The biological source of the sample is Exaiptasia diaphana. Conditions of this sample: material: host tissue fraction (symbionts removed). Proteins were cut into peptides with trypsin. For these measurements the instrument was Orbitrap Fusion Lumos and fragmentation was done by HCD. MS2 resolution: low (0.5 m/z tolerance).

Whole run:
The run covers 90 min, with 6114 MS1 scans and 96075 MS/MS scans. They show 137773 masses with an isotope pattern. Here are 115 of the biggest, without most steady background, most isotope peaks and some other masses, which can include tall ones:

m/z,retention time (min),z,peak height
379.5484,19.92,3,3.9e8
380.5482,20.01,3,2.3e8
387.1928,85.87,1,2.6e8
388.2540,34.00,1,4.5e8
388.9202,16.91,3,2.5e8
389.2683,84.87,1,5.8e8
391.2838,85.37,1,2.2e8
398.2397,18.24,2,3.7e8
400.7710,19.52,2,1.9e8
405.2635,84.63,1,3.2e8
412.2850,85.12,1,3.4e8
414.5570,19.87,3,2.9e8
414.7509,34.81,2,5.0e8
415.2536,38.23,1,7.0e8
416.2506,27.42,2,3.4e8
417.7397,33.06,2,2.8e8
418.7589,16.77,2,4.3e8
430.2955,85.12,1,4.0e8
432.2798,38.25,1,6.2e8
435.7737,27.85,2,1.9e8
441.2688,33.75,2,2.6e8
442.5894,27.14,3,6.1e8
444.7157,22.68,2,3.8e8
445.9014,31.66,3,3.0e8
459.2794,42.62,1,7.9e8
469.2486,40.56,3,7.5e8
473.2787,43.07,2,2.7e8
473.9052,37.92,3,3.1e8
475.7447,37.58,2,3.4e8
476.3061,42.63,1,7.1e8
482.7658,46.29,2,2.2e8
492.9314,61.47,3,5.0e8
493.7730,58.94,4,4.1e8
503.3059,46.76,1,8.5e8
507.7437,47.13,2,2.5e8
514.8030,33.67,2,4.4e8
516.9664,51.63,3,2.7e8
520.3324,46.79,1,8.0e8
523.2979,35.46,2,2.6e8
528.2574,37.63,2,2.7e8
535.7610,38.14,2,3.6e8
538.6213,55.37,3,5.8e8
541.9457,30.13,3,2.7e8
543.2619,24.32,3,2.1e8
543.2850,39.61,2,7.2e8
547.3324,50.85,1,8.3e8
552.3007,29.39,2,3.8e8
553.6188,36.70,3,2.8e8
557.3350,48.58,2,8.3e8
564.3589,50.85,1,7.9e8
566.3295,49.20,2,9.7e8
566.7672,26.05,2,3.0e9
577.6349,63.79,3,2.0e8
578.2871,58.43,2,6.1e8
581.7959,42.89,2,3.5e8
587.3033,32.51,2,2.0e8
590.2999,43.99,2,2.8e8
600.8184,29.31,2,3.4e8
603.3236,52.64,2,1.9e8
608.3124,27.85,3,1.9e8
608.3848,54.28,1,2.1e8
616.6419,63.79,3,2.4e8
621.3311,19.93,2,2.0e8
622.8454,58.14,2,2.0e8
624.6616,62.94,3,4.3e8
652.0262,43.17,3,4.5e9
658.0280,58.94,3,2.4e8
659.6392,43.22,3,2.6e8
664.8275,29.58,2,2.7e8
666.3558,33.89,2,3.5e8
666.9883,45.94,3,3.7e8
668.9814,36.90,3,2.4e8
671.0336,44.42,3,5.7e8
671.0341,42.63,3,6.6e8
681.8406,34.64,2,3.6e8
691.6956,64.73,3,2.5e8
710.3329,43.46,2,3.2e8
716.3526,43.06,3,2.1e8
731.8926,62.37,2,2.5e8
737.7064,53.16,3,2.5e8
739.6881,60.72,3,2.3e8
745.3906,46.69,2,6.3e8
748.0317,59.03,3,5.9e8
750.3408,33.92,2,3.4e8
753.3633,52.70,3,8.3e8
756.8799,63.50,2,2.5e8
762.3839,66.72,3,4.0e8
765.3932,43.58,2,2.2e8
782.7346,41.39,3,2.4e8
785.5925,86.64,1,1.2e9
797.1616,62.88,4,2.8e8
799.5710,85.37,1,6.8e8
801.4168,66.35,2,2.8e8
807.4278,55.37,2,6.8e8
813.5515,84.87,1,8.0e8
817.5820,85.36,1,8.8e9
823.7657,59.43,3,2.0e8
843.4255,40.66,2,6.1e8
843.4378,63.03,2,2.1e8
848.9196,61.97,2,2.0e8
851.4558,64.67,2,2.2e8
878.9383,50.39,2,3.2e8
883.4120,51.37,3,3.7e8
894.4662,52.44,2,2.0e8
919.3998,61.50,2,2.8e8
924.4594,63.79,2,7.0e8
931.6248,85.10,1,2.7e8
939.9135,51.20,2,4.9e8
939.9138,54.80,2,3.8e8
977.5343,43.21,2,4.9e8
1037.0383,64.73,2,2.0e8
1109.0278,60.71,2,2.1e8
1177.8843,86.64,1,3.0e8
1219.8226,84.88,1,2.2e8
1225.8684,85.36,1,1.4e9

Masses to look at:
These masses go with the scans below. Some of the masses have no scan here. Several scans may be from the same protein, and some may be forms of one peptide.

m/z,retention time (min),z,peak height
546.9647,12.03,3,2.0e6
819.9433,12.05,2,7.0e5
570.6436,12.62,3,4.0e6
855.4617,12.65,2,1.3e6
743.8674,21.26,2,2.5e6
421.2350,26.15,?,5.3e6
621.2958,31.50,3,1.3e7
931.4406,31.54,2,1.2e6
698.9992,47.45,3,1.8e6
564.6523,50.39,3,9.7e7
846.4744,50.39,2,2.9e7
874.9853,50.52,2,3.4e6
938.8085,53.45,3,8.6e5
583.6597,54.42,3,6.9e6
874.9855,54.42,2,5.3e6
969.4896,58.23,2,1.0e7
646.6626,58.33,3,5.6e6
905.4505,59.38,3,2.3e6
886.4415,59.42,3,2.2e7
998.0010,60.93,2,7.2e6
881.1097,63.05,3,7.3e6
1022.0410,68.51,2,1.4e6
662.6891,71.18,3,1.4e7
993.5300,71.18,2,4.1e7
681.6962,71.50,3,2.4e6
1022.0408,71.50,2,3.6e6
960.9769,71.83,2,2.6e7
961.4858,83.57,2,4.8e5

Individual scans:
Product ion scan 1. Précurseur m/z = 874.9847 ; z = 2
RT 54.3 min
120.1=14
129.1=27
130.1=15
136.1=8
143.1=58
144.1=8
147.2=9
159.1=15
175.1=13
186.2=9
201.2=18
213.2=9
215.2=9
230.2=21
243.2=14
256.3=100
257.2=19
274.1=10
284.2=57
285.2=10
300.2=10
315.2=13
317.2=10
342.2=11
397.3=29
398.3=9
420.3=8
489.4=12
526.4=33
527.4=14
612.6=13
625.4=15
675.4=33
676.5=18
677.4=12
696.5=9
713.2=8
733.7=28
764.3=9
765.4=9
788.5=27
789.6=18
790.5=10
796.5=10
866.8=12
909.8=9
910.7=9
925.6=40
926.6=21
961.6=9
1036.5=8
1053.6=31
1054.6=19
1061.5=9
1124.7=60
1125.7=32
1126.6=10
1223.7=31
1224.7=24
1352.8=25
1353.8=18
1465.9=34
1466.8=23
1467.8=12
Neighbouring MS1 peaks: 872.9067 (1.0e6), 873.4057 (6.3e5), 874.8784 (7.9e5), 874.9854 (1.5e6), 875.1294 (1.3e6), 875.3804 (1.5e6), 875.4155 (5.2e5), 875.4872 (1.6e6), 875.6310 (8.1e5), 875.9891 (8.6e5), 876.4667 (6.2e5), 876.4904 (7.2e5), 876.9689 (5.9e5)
Ranked matches:
#1 [Carbamidomethyl]-LILEVAQHLGENTVR, very likely
Annotated peaks: 143.1 (a1), 175.1 (y1), 256.3 (a2 or y2-H2O), 274.1 (y2), 284.2 (b2), 397.3 (b3), 398.3 (b3 13C), 489.4 (y4), 526.4 (b4), 612.6 (y11++), 625.4 (b5), 675.4 (y6), 676.5 (y6 13C), 696.5 (b6), 733.7 (y13++), 788.5 (y7), 789.6 (y7 13C), 925.6 (y8), 926.6 (y8 13C), 961.6 (b8), 1053.6 (y9), 1054.6 (y9 13C), 1124.7 (y10), 1125.7 (y10 13C), 1223.7 (y11), 1224.7 (y11 13C), 1352.8 (y12), 1353.8 (y12 13C), 1465.9 (y13), 1466.8 (y13 13C)

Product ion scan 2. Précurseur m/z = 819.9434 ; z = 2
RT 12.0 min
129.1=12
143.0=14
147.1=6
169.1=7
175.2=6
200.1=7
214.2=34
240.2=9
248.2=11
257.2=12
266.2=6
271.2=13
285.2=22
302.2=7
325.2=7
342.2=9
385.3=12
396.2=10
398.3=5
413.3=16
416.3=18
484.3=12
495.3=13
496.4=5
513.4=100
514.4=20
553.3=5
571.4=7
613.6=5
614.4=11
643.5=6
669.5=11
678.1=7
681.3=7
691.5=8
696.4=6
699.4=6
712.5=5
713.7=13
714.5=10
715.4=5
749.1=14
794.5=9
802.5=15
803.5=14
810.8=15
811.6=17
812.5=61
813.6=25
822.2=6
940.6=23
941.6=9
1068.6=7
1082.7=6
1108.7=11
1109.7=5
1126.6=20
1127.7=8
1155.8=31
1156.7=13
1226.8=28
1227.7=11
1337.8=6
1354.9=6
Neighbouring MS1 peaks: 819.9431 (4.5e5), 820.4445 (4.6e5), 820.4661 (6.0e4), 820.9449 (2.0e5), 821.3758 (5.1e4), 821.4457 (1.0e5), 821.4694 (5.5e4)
Ranked matches:
#1 AAAAQASQKPTTPPATK, near certain
Annotated peaks: 129.1 (y1-H2O), 143.0 (b2), 147.1 (y1), 214.2 (b3), 248.2 (y2), 257.2 (a4), 285.2 (b4), 302.2 (y3-NH3), 385.3 (a5), 396.2 (b5-NH3), 398.3 (y4-H2O), 413.3 (b5), 416.3 (y4), 484.3 (b6), 495.3 (y5-H2O), 513.4 (y5), 514.4 (y5 13C), 553.3 (b7-H2O), 571.4 (b7), 614.4 (y6), 678.1 (y13++), 681.3 (b8-H2O), 699.4 (b8), 713.7 (y14++), 715.4 (y7), 749.1 (y15++), 794.5 (y8-H2O), 810.8 (parent-H2O++), 812.5 (y8), 813.6 (y8 13C), 940.6 (y9), 941.6 (y9 13C), 1068.6 (y10), 1108.7 (b12-H2O), 1126.6 (b12), 1127.7 (b12 13C), 1155.8 (y11), 1156.7 (y11 13C), 1226.8 (y12), 1227.7 (y12 13C), 1337.8 (y13-NH3), 1354.9 (y13)

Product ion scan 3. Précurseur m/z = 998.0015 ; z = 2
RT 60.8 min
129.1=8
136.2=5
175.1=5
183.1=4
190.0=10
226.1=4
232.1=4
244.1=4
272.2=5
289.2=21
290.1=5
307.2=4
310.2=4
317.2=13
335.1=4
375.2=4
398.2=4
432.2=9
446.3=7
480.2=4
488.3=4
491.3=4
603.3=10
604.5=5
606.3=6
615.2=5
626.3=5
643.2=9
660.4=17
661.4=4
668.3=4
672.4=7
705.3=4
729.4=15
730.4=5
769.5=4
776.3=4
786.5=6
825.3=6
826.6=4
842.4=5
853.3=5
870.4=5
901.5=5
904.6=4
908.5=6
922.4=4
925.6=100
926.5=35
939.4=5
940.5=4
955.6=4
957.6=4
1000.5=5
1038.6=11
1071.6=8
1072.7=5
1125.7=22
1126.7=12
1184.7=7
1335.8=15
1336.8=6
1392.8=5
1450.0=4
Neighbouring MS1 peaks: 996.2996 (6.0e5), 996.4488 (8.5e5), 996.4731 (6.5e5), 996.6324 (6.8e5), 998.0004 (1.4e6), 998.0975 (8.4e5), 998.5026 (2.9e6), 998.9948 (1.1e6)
Ranked matches:
#1 [Carbamidomethyl]-C[Carbamidomethyl]VDNGGPISIPVGPETLGR, likely
Annotated peaks: 175.1 (y1), 190.0 (a1), 232.1 (y2), 289.2 (a2), 317.2 (b2), 432.2 (b3), 446.3 (y4), 603.3 (b5), 604.5 (b5 13C), 643.2 (b6-NH3), 660.4 (b6), 661.4 (b6 13C), 672.4 (y6), 729.4 (y7), 730.4 (y7 13C), 842.4 (a8), 870.4 (b8), 908.5 (y9-NH3), 925.6 (y9), 926.5 (y9 13C), 939.4 (b9-H2O), 1038.6 (y10), 1125.7 (y11), 1126.7 (y11 13C), 1335.8 (y13), 1336.8 (y13 13C), 1450.0 (y15)

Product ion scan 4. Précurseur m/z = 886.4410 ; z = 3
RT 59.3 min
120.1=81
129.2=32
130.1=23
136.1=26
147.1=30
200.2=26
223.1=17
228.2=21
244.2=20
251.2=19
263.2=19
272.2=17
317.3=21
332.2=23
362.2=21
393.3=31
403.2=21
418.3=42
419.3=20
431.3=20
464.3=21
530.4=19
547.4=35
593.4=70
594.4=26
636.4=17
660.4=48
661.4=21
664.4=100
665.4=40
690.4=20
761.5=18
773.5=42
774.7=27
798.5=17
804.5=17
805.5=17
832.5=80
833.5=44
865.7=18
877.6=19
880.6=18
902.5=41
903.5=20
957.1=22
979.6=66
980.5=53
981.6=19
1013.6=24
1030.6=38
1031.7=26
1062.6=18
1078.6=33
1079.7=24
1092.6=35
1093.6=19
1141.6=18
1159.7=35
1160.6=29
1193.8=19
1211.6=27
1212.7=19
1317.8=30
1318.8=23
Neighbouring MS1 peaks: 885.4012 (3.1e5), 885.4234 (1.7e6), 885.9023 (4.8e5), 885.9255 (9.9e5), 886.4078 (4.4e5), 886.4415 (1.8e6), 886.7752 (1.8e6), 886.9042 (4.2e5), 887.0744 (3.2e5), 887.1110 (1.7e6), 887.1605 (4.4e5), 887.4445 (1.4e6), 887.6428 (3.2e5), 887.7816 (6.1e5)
Ranked matches:
#1 AAIHAEAPAFVDM[Oxidation]GTEQEILETGIK, near certain
Annotated peaks: 120.1 (immonium F), 129.2 (y1-H2O), 147.1 (y1), 228.2 (a3), 317.3 (y3), 393.3 (b4), 418.3 (y4), 464.3 (b5), 530.4 (y5-NH3), 547.4 (y5), 593.4 (b6), 594.4 (b6 13C), 636.4 (a7), 660.4 (y6), 661.4 (y6 13C), 664.4 (b7), 665.4 (b7 13C), 690.4 (b14-H2O++), 761.5 (b8), 773.5 (y7), 774.7 (y7 13C), 804.5 (a9), 805.5 (b16-H2O++), 832.5 (b9), 833.5 (b9 13C), 880.6 (parent-H2O+++), 902.5 (y8), 903.5 (y8 13C), 979.6 (b10), 980.5 (b10 13C), 1013.6 (y9-NH3), 1030.6 (y9), 1031.7 (y9 13C), 1078.6 (b11), 1079.7 (b11 13C), 1141.6 (y10-H2O), 1159.7 (y10), 1160.6 (y10 13C), 1193.8 (b12), 1317.8 (y12), 1318.8 (y12 13C)

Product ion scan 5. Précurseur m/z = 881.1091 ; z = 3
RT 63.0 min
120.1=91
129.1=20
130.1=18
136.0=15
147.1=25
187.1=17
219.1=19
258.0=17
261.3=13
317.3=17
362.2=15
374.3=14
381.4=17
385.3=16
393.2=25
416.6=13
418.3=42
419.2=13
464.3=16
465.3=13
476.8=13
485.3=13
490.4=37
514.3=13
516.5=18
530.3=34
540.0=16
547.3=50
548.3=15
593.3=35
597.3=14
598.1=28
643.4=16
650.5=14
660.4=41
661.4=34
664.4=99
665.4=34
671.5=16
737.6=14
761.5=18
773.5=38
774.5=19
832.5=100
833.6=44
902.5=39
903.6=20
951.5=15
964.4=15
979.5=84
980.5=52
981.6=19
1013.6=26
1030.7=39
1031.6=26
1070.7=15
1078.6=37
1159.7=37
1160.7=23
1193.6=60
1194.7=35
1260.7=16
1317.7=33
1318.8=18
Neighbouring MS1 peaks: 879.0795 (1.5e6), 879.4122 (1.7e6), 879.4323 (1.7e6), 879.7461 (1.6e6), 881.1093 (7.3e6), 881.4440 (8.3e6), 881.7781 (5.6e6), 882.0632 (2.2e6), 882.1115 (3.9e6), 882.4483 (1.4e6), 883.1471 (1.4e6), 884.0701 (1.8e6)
Compared with scan 4, this peptide measures about 16.00 Da lighter. The peaks in common include that scan's y4, y5, y6, y7, y8, y9, y10 and y12.
Ranked matches:
#1 AAIHAEAPAFVDMGTEQEILETGIK, near certain
Annotated peaks: 120.1 (immonium F), 129.1 (y1-H2O), 147.1 (y1), 317.3 (y3), 381.4 (b8++), 393.2 (b4), 418.3 (y4), 419.2 (y4 13C), 464.3 (b5), 490.4 (b10++), 530.3 (y5-NH3), 540.0 (b11++), 547.3 (y5), 548.3 (y5 13C), 593.3 (b6), 597.3 (b12++), 643.4 (y6-NH3), 650.5 (y12-H2O++), 660.4 (y6), 664.4 (b7), 665.4 (b7 13C), 761.5 (b8), 773.5 (y7), 774.5 (y7 13C), 902.5 (y8), 903.6 (y8 13C), 951.5 (a10), 979.5 (b10), 980.5 (b10 13C), 1013.6 (y9-NH3), 1030.7 (y9), 1031.6 (y9 13C), 1078.6 (b11), 1159.7 (y10), 1160.7 (y10 13C), 1193.6 (b12 or y22++), 1260.7 (y11), 1317.7 (y12), 1318.8 (y12 13C)

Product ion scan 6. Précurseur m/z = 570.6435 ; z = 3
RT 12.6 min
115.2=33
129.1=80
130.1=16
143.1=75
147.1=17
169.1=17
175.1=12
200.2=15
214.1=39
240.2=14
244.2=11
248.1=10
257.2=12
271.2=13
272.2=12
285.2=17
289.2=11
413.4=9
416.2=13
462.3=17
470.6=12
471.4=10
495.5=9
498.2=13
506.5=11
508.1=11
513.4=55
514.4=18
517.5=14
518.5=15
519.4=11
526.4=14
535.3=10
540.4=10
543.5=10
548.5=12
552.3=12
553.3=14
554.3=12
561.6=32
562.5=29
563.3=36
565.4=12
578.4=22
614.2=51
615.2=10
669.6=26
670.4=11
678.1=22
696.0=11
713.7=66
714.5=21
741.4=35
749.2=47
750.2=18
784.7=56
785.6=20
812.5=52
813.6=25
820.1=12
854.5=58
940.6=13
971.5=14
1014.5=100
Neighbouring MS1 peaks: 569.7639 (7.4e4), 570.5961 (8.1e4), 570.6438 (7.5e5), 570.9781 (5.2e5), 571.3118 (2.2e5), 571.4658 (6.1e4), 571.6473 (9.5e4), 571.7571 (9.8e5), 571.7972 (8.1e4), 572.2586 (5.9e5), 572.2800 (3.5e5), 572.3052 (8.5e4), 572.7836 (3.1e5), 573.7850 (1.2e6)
Against scan 2, the neutral mass is about 71.04 Da heavier. The peaks in common include that scan's y2, y4, y5, y8, y9, y13++, y14++ and y15++.
Ranked matches:
#1 AAAAAQASQKPTTPPATK, near certain
Annotated peaks: 115.2 (a2), 129.1 (y1-H2O), 143.1 (b2), 147.1 (y1), 214.1 (b3), 248.1 (y2), 257.2 (y5++ or a4), 285.2 (b4), 416.2 (y4), 498.2 (b11++), 513.4 (y5), 514.4 (y5 13C), 535.3 (y10++), 578.4 (y11++), 614.2 (y12++ or y6), 678.1 (y13++), 713.7 (y14++), 749.2 (y15++), 784.7 (y16++), 812.5 (y8), 813.6 (y8 13C), 820.1 (y17++), 940.6 (y9)

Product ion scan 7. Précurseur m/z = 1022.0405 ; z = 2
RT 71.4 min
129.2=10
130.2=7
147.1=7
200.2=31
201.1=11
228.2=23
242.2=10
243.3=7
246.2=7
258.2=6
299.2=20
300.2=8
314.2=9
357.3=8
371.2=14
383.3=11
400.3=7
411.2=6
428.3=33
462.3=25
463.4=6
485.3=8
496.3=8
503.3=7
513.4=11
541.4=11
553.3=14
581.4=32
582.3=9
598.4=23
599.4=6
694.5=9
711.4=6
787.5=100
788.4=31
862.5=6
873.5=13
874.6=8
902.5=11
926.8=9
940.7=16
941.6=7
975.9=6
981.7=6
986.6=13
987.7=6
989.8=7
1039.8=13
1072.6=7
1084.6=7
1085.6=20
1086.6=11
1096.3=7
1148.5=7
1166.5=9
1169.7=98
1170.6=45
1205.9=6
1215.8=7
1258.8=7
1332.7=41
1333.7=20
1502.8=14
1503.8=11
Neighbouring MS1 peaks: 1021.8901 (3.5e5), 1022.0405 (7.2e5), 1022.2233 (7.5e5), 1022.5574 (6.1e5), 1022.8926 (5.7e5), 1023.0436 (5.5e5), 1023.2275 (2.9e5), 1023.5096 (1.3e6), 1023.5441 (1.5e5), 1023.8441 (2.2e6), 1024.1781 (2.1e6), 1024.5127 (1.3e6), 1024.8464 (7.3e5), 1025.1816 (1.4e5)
Ranked matches:
#1 [Carbamidomethyl]-GIAELGIYPAVDPLDSISR, likely
Annotated peaks: 200.2 (a2), 228.2 (b2), 299.2 (b3), 357.3 (y3-H2O), 400.3 (a4), 411.2 (b4-NH3), 428.3 (b4), 462.3 (y4), 463.4 (y4 13C), 513.4 (a5), 541.4 (b5), 598.4 (b6), 599.4 (b6 13C), 711.4 (b7), 787.5 (y7), 788.4 (y7 13C), 902.5 (y8), 1072.6 (y10), 1169.7 (y11), 1170.6 (y11 13C), 1332.7 (y12), 1333.7 (y12 13C), 1502.8 (y14), 1503.8 (y14 13C)

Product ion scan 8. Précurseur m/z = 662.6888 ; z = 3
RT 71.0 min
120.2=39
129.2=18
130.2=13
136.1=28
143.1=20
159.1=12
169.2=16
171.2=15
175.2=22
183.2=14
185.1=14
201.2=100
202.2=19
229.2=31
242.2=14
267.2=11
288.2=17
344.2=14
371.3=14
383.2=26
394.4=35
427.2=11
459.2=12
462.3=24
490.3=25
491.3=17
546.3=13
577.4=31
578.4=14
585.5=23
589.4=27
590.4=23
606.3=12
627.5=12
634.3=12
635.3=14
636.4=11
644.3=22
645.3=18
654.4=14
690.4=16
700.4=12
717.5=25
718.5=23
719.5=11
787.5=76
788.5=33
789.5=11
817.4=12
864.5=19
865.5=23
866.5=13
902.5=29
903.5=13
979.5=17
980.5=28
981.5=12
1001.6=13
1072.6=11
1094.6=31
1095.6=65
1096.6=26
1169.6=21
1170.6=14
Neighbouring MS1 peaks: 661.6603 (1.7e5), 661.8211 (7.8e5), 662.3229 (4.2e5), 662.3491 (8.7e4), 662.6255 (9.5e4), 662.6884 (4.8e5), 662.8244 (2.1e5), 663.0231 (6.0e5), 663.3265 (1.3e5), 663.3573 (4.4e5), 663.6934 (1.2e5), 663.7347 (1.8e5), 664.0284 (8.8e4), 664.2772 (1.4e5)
Ranked matches:
#1 GIAELGIYPAVDPLDSISR, near certain
Annotated peaks: 136.1 (immonium Y), 143.1 (a2), 171.2 (b2), 175.2 (y1), 242.2 (b3), 371.3 (b4), 394.4 (y7++), 462.3 (y4), 577.4 (y5), 578.4 (y5 13C), 585.5 (y11++), 654.4 (b7), 690.4 (y6), 787.5 (y7), 788.5 (y7 13C), 817.4 (b8), 902.5 (y8), 903.5 (y8 13C), 1001.6 (y9), 1072.6 (y10), 1169.6 (y11), 1170.6 (y11 13C)

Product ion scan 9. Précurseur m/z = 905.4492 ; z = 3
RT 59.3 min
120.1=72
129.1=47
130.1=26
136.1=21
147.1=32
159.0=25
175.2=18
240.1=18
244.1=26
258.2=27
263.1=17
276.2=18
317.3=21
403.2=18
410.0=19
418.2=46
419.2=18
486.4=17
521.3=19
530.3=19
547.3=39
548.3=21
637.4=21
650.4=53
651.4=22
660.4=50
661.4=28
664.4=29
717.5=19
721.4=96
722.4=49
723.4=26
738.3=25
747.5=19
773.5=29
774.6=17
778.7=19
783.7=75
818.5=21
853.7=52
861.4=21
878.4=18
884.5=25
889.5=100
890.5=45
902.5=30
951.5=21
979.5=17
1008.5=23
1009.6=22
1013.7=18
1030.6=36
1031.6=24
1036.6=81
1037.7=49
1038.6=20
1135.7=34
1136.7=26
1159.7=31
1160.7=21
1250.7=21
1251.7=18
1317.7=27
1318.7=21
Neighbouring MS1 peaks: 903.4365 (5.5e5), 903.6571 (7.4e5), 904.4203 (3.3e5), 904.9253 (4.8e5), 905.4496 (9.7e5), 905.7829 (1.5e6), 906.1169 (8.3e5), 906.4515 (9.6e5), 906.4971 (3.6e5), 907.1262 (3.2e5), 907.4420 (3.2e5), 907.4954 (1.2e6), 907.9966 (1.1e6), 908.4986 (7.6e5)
Relative to scan 4, the neutral mass is about 57.02 Da heavier. Recurring here: that scan's y4, y5, y6, y7, y8, y9, y10 and y12. Shifted by that mass: scan 4's b5 to 521.3, b6 to 650.4, b7 to 721.4, b8 to 818.5, b9 to 889.5.
Ranked matches:
#1 AAIH[Carbamidomethyl]AEAPAFVDM[Oxidation]GTEQEILETGIK, toss-up
Annotated peaks: 120.1 (immonium F), 129.1 (y1-H2O or b3++), 147.1 (y1), 317.3 (y3), 410.0 (b8++), 418.2 (y4), 419.2 (y4 13C), 521.3 (b5), 530.3 (y5-NH3), 547.3 (y5), 650.4 (b6), 651.4 (b6 13C), 660.4 (y6), 661.4 (y6 13C), 721.4 (b7), 722.4 (b7 13C), 773.5 (y7), 774.6 (y7 13C), 778.7 (b15++), 818.5 (b8), 884.5 (y8-H2O), 889.5 (b9), 890.5 (b9 13C), 902.5 (y8), 1013.7 (y9-NH3), 1030.6 (y9), 1031.6 (y9 13C), 1036.6 (b10), 1037.7 (b10 13C), 1135.7 (b11), 1136.7 (b11 13C), 1159.7 (y10), 1160.7 (y10 13C), 1250.7 (b12), 1251.7 (b12 13C), 1317.7 (y12), 1318.7 (y12 13C)

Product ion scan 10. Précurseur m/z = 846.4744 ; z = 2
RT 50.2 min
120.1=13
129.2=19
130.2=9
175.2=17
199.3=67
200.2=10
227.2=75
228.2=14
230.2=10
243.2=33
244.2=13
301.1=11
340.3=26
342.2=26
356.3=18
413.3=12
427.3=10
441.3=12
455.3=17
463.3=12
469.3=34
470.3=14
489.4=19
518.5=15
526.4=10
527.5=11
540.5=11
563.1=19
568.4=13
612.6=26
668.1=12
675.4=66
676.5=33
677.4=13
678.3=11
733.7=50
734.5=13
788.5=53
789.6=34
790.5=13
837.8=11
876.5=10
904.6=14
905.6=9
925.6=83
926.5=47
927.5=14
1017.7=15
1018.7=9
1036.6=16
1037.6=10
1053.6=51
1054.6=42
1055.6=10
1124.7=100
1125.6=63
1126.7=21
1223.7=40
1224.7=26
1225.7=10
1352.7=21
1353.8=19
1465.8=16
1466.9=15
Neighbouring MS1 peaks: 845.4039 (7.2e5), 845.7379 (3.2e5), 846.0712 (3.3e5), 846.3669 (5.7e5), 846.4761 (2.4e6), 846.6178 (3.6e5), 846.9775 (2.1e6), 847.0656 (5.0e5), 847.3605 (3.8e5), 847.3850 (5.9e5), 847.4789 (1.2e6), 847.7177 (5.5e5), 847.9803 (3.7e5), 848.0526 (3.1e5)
Against scan 1, this peptide measures about 57.02 Da lighter. Recurring here: that scan's y8, y9, y10, y11, y11++, y12, y13 and y13++. Moved by the same mass: scan 1's b2 to 227.2, b3 to 340.3, b4 to 469.3, b5 to 568.4, b8 to 904.6.
Ranked matches:
#1 LILEVAQHLGENTVR, near certain
Annotated peaks: 175.2 (y1), 199.3 (a2), 227.2 (b2), 340.3 (b3), 441.3 (a4), 463.3 (y8++), 469.3 (b4), 470.3 (b4 13C), 489.4 (y4), 527.5 (y9++), 540.5 (a5), 563.1 (y10++), 568.4 (b5), 612.6 (y11++), 668.1 (y12-H2O++), 675.4 (y6), 676.5 (y6 13C), 733.7 (y13++), 788.5 (y7), 789.6 (y7 13C), 837.8 (parent-H2O++), 876.5 (a8), 904.6 (b8), 905.6 (b8 13C), 925.6 (y8), 926.5 (y8 13C), 1017.7 (b9), 1018.7 (b9 13C), 1036.6 (y9-NH3), 1037.6 (y9-NH3 13C), 1053.6 (y9), 1054.6 (y9 13C), 1124.7 (y10), 1125.6 (y10 13C), 1223.7 (y11), 1224.7 (y11 13C), 1352.7 (y12), 1353.8 (y12 13C), 1465.8 (y13), 1466.9 (y13 13C)

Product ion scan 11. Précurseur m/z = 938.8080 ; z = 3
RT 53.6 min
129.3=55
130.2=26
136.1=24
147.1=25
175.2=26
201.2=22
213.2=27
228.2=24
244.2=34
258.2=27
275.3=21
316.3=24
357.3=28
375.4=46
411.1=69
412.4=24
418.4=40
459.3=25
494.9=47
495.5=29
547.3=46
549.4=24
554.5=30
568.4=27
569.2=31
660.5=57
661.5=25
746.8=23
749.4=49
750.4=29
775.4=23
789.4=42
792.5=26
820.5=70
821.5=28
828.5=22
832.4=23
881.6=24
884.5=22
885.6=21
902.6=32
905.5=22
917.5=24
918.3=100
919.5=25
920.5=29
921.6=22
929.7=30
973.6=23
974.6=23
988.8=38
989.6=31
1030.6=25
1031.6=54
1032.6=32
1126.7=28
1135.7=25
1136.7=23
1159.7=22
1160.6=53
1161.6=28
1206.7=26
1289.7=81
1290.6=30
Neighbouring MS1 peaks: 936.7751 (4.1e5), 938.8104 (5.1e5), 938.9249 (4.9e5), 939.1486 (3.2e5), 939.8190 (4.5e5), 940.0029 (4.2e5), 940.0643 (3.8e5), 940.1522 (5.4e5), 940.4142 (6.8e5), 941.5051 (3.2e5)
Ranked matches:
#1 RAAIHAEAPAFVDM[Oxidation]GTEQEILETGIK via the M+1 peak, near certain
Annotated peaks: 129.3 (a1 or y1-H2O), 147.1 (y1), 228.2 (b2), 275.3 (b5++), 375.4 (b7++), 411.1 (b8++), 412.4 (b4), 418.4 (y4), 459.3 (b9++), 494.9 (b10++), 547.3 (y5), 549.4 (b5), 568.4 (b11++), 660.5 (y6), 661.5 (y6 13C), 792.5 (a8), 820.5 (b8), 821.5 (b8 13C), 902.6 (y8), 917.5 (b9), 988.8 (b10 or y18-H2O++), 1030.6 (y9), 1135.7 (b11), 1136.7 (b11 13C), 1159.7 (y10), 1206.7 (a12)

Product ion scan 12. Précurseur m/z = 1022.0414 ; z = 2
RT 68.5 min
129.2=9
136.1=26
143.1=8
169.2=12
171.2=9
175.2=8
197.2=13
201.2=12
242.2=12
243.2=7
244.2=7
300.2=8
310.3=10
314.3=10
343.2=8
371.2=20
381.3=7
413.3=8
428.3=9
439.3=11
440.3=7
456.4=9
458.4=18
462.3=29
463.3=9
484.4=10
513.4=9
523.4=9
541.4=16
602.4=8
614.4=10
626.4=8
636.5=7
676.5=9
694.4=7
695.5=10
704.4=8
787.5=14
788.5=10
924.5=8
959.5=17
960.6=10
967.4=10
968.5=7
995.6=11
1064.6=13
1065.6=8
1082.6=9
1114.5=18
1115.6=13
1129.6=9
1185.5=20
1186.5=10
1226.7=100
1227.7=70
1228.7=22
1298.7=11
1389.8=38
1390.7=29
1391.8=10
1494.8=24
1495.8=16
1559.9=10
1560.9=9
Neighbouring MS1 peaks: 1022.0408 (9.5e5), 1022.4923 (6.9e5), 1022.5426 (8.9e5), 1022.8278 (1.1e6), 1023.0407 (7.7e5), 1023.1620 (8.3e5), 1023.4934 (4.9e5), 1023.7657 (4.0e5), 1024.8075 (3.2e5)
Against scan 8, the neutral mass is about 57.02 Da heavier. Shared peaks include scan 8's b2, b3, b4, y1, y4 and y7. Shifted by that mass: that scan's y8 to 959.5, y10 to 1129.6, y11 to 1226.7.
Ranked matches:
#1 GIAELGIYPAVD[Carbamidomethyl]PLDSISR, likely
Annotated peaks: 136.1 (immonium Y), 143.1 (a2), 171.2 (b2), 175.2 (y1), 242.2 (b3), 244.2 (y2-H2O), 343.2 (a4), 371.2 (b4), 456.4 (a5), 462.3 (y4), 463.3 (y4 13C), 484.4 (b5), 513.4 (a6), 523.4 (b6-H2O), 541.4 (b6), 626.4 (a7), 636.5 (b7-H2O), 695.5 (y12++), 787.5 (y7), 959.5 (y8), 960.6 (y8 13C), 1129.6 (y10), 1226.7 (y11), 1227.7 (y11 13C), 1389.8 (y12), 1390.7 (y12 13C), 1559.9 (y14), 1560.9 (y14 13C)

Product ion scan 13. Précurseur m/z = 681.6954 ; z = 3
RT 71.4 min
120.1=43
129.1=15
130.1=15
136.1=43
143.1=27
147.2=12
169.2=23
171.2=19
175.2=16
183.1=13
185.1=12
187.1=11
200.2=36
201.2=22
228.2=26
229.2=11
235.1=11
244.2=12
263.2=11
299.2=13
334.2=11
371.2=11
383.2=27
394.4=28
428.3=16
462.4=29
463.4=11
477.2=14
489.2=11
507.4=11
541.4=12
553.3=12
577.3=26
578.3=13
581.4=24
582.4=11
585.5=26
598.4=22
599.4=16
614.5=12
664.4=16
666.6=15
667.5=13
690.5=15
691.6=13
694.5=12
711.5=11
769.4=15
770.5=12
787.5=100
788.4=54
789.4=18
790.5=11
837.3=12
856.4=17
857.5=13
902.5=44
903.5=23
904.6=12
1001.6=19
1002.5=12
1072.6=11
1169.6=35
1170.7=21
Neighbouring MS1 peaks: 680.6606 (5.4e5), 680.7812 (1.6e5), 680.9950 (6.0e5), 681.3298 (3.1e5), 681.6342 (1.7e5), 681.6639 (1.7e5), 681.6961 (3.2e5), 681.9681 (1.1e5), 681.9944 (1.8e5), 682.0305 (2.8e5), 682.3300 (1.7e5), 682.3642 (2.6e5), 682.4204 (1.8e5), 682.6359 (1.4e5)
Compared with scan 8, this peptide measures about 57.02 Da heavier. Shared peaks include scan 8's y6, y7, y7++, y8, y9, y10, y11 and y11++. Moved by the same mass: that scan's b2 to 228.2, b3 to 299.2, b4 to 428.3, b7 to 711.5.
Ranked matches:
#1 [Carbamidomethyl]-GIAELGIYPAVDPLDSISR, likely
Annotated peaks: 136.1 (immonium Y), 175.2 (y1), 200.2 (a2), 228.2 (b2), 244.2 (y2-H2O), 299.2 (b3), 394.4 (y7++), 428.3 (b4), 462.4 (y4), 463.4 (y4 13C), 541.4 (b5), 577.3 (y5), 578.3 (y5 13C), 585.5 (y11++), 598.4 (b6), 690.5 (y6), 711.5 (b7), 787.5 (y7), 788.4 (y7 13C), 902.5 (y8), 903.5 (y8 13C), 1001.6 (y9), 1002.5 (y9 13C), 1072.6 (y10), 1169.6 (y11), 1170.7 (y11 13C)

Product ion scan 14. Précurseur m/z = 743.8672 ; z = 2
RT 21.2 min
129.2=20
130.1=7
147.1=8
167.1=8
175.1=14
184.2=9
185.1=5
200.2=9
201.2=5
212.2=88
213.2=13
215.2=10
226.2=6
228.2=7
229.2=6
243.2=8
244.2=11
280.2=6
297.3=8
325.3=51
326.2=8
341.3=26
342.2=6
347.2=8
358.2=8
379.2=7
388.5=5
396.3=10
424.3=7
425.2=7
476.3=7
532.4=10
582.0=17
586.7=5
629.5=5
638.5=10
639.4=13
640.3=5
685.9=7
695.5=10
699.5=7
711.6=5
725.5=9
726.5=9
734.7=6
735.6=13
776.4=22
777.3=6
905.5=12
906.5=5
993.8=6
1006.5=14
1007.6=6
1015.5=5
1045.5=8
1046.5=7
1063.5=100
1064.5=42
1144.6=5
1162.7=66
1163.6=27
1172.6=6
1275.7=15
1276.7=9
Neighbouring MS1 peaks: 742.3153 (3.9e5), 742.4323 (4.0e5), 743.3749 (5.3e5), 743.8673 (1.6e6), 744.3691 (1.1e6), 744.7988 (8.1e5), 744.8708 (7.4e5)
Ranked matches:
#1 PNIVGTEHYETAR, near certain
Annotated peaks: 175.1 (y1), 184.2 (a2), 212.2 (b2), 228.2 (y2-H2O), 297.3 (a3), 325.3 (b3), 347.2 (y3), 396.3 (a4), 424.3 (b4), 476.3 (y4), 532.4 (y9++), 582.0 (y10++), 638.5 (y11++), 639.4 (y5), 640.3 (y5 13C), 695.5 (y12++), 776.4 (y6), 777.3 (y6 13C), 905.5 (y7), 906.5 (y7 13C), 1006.5 (y8), 1007.6 (y8 13C), 1045.5 (y9-H2O), 1063.5 (y9), 1064.5 (y9 13C), 1144.6 (y10-H2O), 1162.7 (y10), 1163.6 (y10 13C), 1275.7 (y11), 1276.7 (y11 13C)

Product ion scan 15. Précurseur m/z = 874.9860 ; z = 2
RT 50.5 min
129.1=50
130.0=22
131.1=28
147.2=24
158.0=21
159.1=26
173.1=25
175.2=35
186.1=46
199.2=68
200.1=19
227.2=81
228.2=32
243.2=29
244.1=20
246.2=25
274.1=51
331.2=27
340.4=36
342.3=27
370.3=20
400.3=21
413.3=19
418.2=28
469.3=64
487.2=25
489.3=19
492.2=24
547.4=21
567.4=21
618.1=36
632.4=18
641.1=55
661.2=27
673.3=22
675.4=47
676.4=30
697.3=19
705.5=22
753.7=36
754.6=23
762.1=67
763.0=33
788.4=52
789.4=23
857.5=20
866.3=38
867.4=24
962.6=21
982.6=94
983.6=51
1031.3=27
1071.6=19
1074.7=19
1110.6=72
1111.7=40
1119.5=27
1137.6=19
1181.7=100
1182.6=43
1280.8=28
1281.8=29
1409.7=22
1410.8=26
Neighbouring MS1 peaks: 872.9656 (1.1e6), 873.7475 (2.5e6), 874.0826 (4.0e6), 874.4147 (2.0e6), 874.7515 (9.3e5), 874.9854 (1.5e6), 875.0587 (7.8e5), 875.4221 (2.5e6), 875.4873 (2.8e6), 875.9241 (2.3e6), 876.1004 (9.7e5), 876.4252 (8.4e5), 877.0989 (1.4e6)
The same precursor as scan 1, but 4 min earlier. A modification may sit on another residue here, which would move the fragments between the two sites. The peaks in common include that scan's y1, y2, y4, y6 and y7.
Ranked matches:
#1 LILEVAQH[Carbamidomethyl]LGENTVR, likely
Annotated peaks: 175.2 (y1), 199.2 (a2), 227.2 (b2), 274.1 (y2), 340.4 (b3), 469.3 (b4), 489.3 (y4), 641.1 (y11++), 675.4 (y6), 705.5 (y12++), 762.1 (y13++), 788.4 (y7), 789.4 (y7 13C), 866.3 (parent-H2O++), 982.6 (y8), 983.6 (y8 13C), 1074.7 (b9), 1110.6 (y9), 1111.7 (y9 13C), 1181.7 (y10), 1182.6 (y10 13C), 1280.8 (y11), 1409.7 (y12)

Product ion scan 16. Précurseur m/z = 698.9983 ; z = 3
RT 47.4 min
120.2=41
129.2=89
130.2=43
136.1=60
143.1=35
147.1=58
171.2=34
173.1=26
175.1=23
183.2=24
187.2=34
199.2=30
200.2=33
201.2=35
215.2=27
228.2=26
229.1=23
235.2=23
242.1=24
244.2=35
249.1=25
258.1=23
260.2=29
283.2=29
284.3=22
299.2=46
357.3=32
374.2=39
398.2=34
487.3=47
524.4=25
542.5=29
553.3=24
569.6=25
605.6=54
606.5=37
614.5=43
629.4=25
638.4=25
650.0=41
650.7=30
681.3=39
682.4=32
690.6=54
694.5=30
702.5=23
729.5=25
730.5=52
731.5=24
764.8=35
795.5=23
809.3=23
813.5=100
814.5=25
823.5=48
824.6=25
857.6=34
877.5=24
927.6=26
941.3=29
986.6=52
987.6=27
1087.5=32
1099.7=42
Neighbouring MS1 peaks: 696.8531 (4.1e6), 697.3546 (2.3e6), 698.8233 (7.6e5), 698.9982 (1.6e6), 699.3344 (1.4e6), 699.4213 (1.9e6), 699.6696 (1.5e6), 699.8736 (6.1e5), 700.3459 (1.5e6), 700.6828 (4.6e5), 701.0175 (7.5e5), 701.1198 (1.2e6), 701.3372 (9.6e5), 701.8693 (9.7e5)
Ranked matches:
#1 EGNDLYHEM[Oxidation]IM[Oxidation]SGVINLK, near certain
Annotated peaks: 129.2 (y1-H2O), 136.1 (immonium Y), 147.1 (y1), 187.2 (b2), 242.1 (y2-H2O), 260.2 (y2), 283.2 (b3-H2O), 374.2 (y3), 487.3 (y4), 553.3 (b9++), 569.6 (y10++), 702.5 (y12++), 730.5 (y7), 731.5 (y7 13C), 877.5 (y8), 941.3 (b8-NH3)

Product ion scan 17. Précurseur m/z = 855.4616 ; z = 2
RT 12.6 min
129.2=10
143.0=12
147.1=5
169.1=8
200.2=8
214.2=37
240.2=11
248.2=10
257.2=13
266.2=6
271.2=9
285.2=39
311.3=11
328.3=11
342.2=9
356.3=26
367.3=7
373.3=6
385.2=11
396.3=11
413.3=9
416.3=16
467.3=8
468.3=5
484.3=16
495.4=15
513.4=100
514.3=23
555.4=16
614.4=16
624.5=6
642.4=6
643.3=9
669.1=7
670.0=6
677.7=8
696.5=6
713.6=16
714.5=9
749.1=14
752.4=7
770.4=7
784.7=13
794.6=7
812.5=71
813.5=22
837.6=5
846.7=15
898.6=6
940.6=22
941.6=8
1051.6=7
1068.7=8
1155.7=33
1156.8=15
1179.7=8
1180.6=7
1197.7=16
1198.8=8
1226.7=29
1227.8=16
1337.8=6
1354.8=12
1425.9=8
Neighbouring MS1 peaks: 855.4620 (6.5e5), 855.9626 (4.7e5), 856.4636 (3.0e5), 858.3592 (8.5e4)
Same neutral mass as scan 6, in a different charge state and at about the same time. The peaks in common include scan 6's y2, y4, y5, y8, y9, y14++, y15++ and y16++.
Ranked matches:
#1 AAAAAQASQKPTTPPATK, near certain
Annotated peaks: 129.2 (y1-H2O), 143.0 (b2), 147.1 (y1), 214.2 (b3), 248.2 (y2), 257.2 (a4), 285.2 (b4), 328.3 (a5), 356.3 (b5), 416.3 (y4), 467.3 (b6-NH3), 484.3 (b6), 495.4 (y5-H2O), 513.4 (y5), 514.3 (y5 13C), 555.4 (b7), 614.4 (y6 or a8), 624.5 (b8-H2O), 642.4 (b8), 669.1 (y13-H2O++), 696.5 (b15++), 713.6 (y14++), 749.1 (y15++), 752.4 (b9-H2O), 770.4 (b9), 784.7 (y16++), 794.6 (y8-H2O), 812.5 (y8), 813.5 (y8 13C), 846.7 (parent-H2O++), 898.6 (b10), 940.6 (y9), 941.6 (y9 13C), 1051.6 (y10-NH3), 1068.7 (y10), 1155.7 (y11), 1156.8 (y11 13C), 1179.7 (b13-H2O), 1197.7 (b13), 1198.8 (b13 13C), 1226.7 (y12), 1227.8 (y12 13C), 1337.8 (y13-NH3), 1354.8 (y13), 1425.9 (y14)

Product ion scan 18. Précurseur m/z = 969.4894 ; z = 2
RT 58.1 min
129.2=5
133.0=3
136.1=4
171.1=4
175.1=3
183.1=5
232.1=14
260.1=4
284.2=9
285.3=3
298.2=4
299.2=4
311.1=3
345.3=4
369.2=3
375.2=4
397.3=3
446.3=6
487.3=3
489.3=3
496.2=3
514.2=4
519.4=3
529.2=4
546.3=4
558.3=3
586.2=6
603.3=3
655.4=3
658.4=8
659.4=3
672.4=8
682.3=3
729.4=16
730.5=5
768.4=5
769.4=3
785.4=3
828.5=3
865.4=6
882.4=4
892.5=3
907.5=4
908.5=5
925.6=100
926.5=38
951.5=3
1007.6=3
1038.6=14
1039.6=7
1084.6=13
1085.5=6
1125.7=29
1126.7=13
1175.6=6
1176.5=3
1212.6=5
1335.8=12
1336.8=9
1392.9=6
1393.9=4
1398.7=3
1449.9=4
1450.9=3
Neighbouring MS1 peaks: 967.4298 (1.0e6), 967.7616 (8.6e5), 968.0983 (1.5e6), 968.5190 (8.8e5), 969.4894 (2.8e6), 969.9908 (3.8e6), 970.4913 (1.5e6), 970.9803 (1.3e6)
Ranked matches:
#1 C[Carbamidomethyl]VDNGGPISIPVGPETLGR, near certain
Annotated peaks: 133.0 (a1), 175.1 (y1), 232.1 (a2 or y2), 260.1 (b2), 345.3 (y3), 375.2 (b3), 446.3 (y4), 489.3 (b4), 529.2 (b5-NH3), 546.3 (b5), 558.3 (y5-NH3), 586.2 (b6-NH3), 603.3 (b6), 655.4 (y6-NH3), 672.4 (y6), 682.3 (b7-H2O), 729.4 (y7), 730.5 (y7 13C), 785.4 (a8), 828.5 (y8), 882.4 (b9-H2O), 907.5 (y9-H2O), 908.5 (y9-NH3), 925.6 (y9), 926.5 (y9 13C), 1038.6 (y10), 1039.6 (y10 13C), 1125.7 (y11), 1126.7 (y11 13C), 1335.8 (y13), 1336.8 (y13 13C), 1392.9 (y14), 1393.9 (y14 13C), 1449.9 (y15), 1450.9 (y15 13C)

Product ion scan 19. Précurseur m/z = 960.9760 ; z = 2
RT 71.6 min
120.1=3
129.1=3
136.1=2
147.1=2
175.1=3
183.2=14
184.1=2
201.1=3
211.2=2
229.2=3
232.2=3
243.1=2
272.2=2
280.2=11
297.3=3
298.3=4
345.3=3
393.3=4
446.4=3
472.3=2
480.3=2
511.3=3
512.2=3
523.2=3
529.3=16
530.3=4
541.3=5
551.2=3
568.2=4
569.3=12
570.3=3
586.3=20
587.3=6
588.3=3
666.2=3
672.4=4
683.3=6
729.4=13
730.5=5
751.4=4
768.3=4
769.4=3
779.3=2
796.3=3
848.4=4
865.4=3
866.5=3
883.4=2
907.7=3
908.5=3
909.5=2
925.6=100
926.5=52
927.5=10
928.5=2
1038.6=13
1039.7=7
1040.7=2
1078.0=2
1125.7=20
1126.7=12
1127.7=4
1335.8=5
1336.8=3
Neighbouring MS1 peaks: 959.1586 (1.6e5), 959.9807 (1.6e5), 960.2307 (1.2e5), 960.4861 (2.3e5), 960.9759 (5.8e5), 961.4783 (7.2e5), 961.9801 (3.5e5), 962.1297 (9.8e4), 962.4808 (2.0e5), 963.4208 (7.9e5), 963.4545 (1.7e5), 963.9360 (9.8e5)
Against scan 18, the neutral mass is about 17.03 Da lighter. Recurring here: that scan's y3, y4, y6, y7, y9, y10, y11 and y13. Moved by the same mass: scan 18's b2 to 243.1, b4 to 472.3, b5 to 529.3, b6 to 586.3.
Ranked matches:
#1 C[Pyro-carbamidomethyl]VDNGGPISIPVGPETLGR, likely
Annotated peaks: 175.1 (y1), 232.2 (y2), 243.1 (b2), 345.3 (y3), 446.4 (y4), 472.3 (b4), 511.3 (b5-H2O), 529.3 (b5), 530.3 (b5 13C), 568.2 (b6-H2O), 569.3 (b6-NH3), 570.3 (b6-NH3 13C), 586.3 (b6), 587.3 (b6 13C), 666.2 (b7-NH3), 672.4 (y6), 683.3 (b7), 729.4 (y7), 730.5 (y7 13C), 768.3 (a8), 779.3 (b8-NH3), 796.3 (b8), 865.4 (b9-H2O), 883.4 (b9), 925.6 (y9), 926.5 (y9 13C), 1038.6 (y10), 1039.7 (y10 13C), 1125.7 (y11), 1126.7 (y11 13C), 1335.8 (y13), 1336.8 (y13 13C)

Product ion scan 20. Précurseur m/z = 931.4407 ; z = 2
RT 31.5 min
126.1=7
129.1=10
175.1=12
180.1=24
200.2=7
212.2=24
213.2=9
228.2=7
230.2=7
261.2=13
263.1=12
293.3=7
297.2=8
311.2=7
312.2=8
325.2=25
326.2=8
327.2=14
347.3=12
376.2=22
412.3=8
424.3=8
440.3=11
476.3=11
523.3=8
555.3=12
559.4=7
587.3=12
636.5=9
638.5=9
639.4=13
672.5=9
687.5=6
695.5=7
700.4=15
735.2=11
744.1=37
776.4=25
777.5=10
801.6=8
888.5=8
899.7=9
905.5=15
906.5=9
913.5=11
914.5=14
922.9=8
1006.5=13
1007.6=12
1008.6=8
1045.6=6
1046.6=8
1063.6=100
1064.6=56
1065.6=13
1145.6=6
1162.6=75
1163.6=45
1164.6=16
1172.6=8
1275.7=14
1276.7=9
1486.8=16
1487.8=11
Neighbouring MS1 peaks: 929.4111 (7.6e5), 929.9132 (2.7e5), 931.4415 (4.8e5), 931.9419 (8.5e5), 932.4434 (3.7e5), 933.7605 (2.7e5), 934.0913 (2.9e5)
Compared with scan 14, the neutral mass is about 375.15 Da heavier. Recurring here: scan 14's y6, y7, y8, y9, y10, y11, y11++ and y12++. Shifted by that mass: scan 14's b2 to 587.3 (b5 here), b3 to 700.4 (b6 here).
Ranked matches:
#1 IM[Oxidation]DPNIVGTEHYETAR, near certain
Annotated peaks: 175.1 (y1), 228.2 (y2-H2O), 261.2 (b2), 347.3 (y3), 376.2 (b3), 476.3 (y4), 523.3 (y9-H2O++), 559.4 (a5), 587.3 (b5), 638.5 (y11++), 639.4 (y5), 672.5 (a6), 695.5 (y12++), 700.4 (b6), 744.1 (y13++), 776.4 (y6), 777.5 (y6 13C), 801.6 (y14++), 888.5 (y7-NH3), 905.5 (y7), 906.5 (y7 13C), 1006.5 (y8), 1045.6 (y9-H2O), 1046.6 (y9-NH3), 1063.6 (y9), 1064.6 (y9 13C), 1145.6 (y10-NH3), 1162.6 (y10), 1163.6 (y10 13C), 1275.7 (y11), 1276.7 (y11 13C), 1486.8 (y13), 1487.8 (y13 13C)

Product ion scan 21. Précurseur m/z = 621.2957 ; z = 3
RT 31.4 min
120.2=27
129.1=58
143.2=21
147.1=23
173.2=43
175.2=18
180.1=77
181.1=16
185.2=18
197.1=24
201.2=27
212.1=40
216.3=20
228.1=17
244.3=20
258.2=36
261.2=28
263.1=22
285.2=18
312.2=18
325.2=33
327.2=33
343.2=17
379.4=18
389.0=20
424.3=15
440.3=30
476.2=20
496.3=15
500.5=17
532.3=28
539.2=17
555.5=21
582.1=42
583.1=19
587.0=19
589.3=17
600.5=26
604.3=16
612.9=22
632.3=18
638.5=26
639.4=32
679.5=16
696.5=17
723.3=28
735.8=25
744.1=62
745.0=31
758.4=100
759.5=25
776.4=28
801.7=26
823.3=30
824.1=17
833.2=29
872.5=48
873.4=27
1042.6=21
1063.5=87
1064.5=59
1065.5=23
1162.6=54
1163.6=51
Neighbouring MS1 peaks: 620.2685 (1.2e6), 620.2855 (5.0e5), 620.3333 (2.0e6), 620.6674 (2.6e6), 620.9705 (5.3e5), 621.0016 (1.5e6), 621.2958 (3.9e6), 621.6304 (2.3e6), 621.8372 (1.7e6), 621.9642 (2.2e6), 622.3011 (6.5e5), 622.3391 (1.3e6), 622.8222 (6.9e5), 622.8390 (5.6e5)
The same neutral mass as scan 20, in a different charge state and at about the same time. Recurring here: that scan's y4, y5, y6, y9, y10, y11++, y13++ and y14++.
Ranked matches:
#1 IM[Oxidation]DPNIVGTEHYETAR, near certain
Annotated peaks: 175.2 (y1), 261.2 (b2), 389.0 (y6++), 476.2 (y4), 496.3 (y13+++), 532.3 (y9++), 582.1 (y10++), 638.5 (y11++), 639.4 (y5), 744.1 (y13++), 758.4 (b13++), 776.4 (y6), 801.7 (y14++), 1063.5 (y9), 1064.5 (y9 13C), 1162.6 (y10)

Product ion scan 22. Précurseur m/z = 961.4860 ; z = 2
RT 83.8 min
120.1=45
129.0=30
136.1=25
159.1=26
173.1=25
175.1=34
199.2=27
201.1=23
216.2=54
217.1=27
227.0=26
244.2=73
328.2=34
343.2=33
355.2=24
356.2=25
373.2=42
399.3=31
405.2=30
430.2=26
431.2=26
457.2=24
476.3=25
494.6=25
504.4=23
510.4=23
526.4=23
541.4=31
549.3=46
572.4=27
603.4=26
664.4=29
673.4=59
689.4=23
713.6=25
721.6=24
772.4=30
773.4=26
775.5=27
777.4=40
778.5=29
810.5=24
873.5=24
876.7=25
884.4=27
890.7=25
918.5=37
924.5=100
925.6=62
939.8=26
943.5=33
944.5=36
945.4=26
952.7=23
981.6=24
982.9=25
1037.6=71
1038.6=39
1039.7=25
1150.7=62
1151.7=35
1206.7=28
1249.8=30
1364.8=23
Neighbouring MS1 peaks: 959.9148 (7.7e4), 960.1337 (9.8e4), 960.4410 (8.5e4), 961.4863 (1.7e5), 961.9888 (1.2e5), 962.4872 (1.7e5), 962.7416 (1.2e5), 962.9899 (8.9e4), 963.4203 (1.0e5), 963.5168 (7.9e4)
Ranked matches:
#1 [Carbamidomethyl]-DAEGQDVLLFIDNIFR, likely
#2 D[Carbamidomethyl]AEGQDVLLFIDNIFR, long shot
Annotated peaks for the first candidate: 120.1 (immonium F), 173.1 (b1), 175.1 (y1), 216.2 (a2), 244.2 (b2), 355.2 (b3-H2O), 373.2 (b3), 430.2 (b4), 510.4 (y8-H2O++), 549.3 (y4), 664.4 (y5), 673.4 (b6), 772.4 (b7), 775.5 (y13++), 777.4 (y6), 924.5 (y7), 925.6 (y7 13C), 952.7 (parent-H2O++), 1037.6 (y8), 1038.6 (y8 13C), 1150.7 (y9), 1151.7 (y9 13C), 1249.8 (y10), 1364.8 (y11)

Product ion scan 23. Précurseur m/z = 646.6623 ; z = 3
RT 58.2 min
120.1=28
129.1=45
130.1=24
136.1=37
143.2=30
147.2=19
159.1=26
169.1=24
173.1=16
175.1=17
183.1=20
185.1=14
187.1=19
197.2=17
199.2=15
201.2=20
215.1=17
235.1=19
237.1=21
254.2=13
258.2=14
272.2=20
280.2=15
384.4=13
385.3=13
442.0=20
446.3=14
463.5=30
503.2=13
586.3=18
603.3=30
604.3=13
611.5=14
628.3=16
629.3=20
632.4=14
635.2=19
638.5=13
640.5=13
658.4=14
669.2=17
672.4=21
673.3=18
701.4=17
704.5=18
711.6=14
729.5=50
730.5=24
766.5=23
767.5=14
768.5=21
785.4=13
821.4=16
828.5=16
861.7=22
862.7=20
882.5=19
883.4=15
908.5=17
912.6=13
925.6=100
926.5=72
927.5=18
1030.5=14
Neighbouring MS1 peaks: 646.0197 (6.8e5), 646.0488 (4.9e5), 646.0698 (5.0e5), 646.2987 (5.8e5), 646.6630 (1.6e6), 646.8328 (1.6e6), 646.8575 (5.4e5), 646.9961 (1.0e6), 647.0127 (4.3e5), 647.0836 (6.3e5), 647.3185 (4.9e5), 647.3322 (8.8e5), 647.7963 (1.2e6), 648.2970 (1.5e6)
The same neutral mass as scan 18, in a different charge state and at about the same time. Recurring here: scan 18's b6, y1, y4, y6, y7, y8 and y9.
Ranked matches:
#1 C[Carbamidomethyl]VDNGGPISIPVGPETLGR, very likely
Annotated peaks: 175.1 (y1), 446.3 (y4), 463.5 (y9++), 586.3 (b6-NH3), 603.3 (b6), 604.3 (b6 13C), 672.4 (y6), 729.5 (y7), 730.5 (y7 13C), 828.5 (y8), 882.5 (b18++ or b9-H2O), 925.6 (y9), 926.5 (y9 13C)

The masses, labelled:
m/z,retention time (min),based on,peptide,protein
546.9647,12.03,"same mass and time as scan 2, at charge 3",AAAAQASQKPTTPPATK,ATP synthase subunit beta (A0A913WY50)
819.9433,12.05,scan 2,AAAAQASQKPTTPPATK,ATP synthase subunit beta (A0A913WY50)
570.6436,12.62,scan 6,AAAAAQASQKPTTPPATK,ATP synthase subunit beta (A0A913WY50)
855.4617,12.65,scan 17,AAAAAQASQKPTTPPATK,ATP synthase subunit beta (A0A913WY50)
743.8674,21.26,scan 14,PNIVGTEHYETAR,ATP synthase subunit beta (A0A913WY50)
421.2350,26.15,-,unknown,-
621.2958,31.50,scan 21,IM[Oxidation]DPNIVGTEHYETAR,ATP synthase subunit beta (A0A913WY50)
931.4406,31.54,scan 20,IM[Oxidation]DPNIVGTEHYETAR,ATP synthase subunit beta (A0A913WY50)
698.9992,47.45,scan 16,EGNDLYHEM[Oxidation]IM[Oxidation]SGVINLK,ATP synthase subunit beta (A0A913WY50)
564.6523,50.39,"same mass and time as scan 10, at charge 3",LILEVAQHLGENTVR,ATP synthase subunit beta (A0A913WY50)
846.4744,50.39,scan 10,LILEVAQHLGENTVR,ATP synthase subunit beta (A0A913WY50)
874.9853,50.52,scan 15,LILEVAQH[Carbamidomethyl]LGENTVR (uncertain),"ATP synthase subunit beta (A0A913WY50), if the peptide is right"
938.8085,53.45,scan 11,RAAIHAEAPAFVDM[Oxidation]GTEQEILETGIK via the M+1 peak,ATP synthase subunit beta (A0A913WY50)
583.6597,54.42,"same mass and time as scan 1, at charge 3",[Carbamidomethyl]-LILEVAQHLGENTVR,ATP synthase subunit beta (A0A913WY50)
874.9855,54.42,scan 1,[Carbamidomethyl]-LILEVAQHLGENTVR,ATP synthase subunit beta (A0A913WY50)
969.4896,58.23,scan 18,C[Carbamidomethyl]VDNGGPISIPVGPETLGR,ATP synthase subunit beta (A0A913WY50)
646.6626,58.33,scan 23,C[Carbamidomethyl]VDNGGPISIPVGPETLGR,ATP synthase subunit beta (A0A913WY50)
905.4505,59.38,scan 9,AAIH[Carbamidomethyl]AEAPAFVDM[Oxidation]GTEQEILETGIK (uncertain),"ATP synthase subunit beta (A0A913WY50), if the peptide is right"
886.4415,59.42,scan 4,AAIHAEAPAFVDM[Oxidation]GTEQEILETGIK,ATP synthase subunit beta (A0A913WY50)
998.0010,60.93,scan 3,[Carbamidomethyl]-C[Carbamidomethyl]VDNGGPISIPVGPETLGR (uncertain),"ATP synthase subunit beta (A0A913WY50), if the peptide is right"
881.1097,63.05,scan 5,AAIHAEAPAFVDMGTEQEILETGIK,ATP synthase subunit beta (A0A913WY50)
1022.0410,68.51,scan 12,GIAELGIYPAVD[Carbamidomethyl]PLDSISR (uncertain),"ATP synthase subunit beta (A0A913WY50), if the peptide is right"
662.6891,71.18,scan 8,GIAELGIYPAVDPLDSISR,ATP synthase subunit beta (A0A913WY50)
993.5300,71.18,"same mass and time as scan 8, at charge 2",GIAELGIYPAVDPLDSISR,ATP synthase subunit beta (A0A913WY50)
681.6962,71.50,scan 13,[Carbamidomethyl]-GIAELGIYPAVDPLDSISR (uncertain),"ATP synthase subunit beta (A0A913WY50), if the peptide is right"
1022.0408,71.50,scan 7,[Carbamidomethyl]-GIAELGIYPAVDPLDSISR (uncertain),"ATP synthase subunit beta (A0A913WY50), if the peptide is right"
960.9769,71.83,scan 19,C[Pyro-carbamidomethyl]VDNGGPISIPVGPETLGR (uncertain),"ATP synthase subunit beta (A0A913WY50), if the peptide is right"
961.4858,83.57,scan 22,[Carbamidomethyl]-DAEGQDVLLFIDNIFR (site uncertain),ATP synthase subunit beta (A0A913WY50)

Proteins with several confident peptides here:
- Scans 1, 2, 4, 5, 6, 8, 10, 11, 14, 16, 17, 18, 20, 21, 22 and 23: 11 peptides of ATP synthase subunit beta (A0A913WY50). These scans cover residues 51-68, 107-121, 137-155, 175-200, 254-271, 307-322 and 400-434 of its 540 residues. Scans 3, 7, 9, 12, 13, 15 and 19 may belong here too.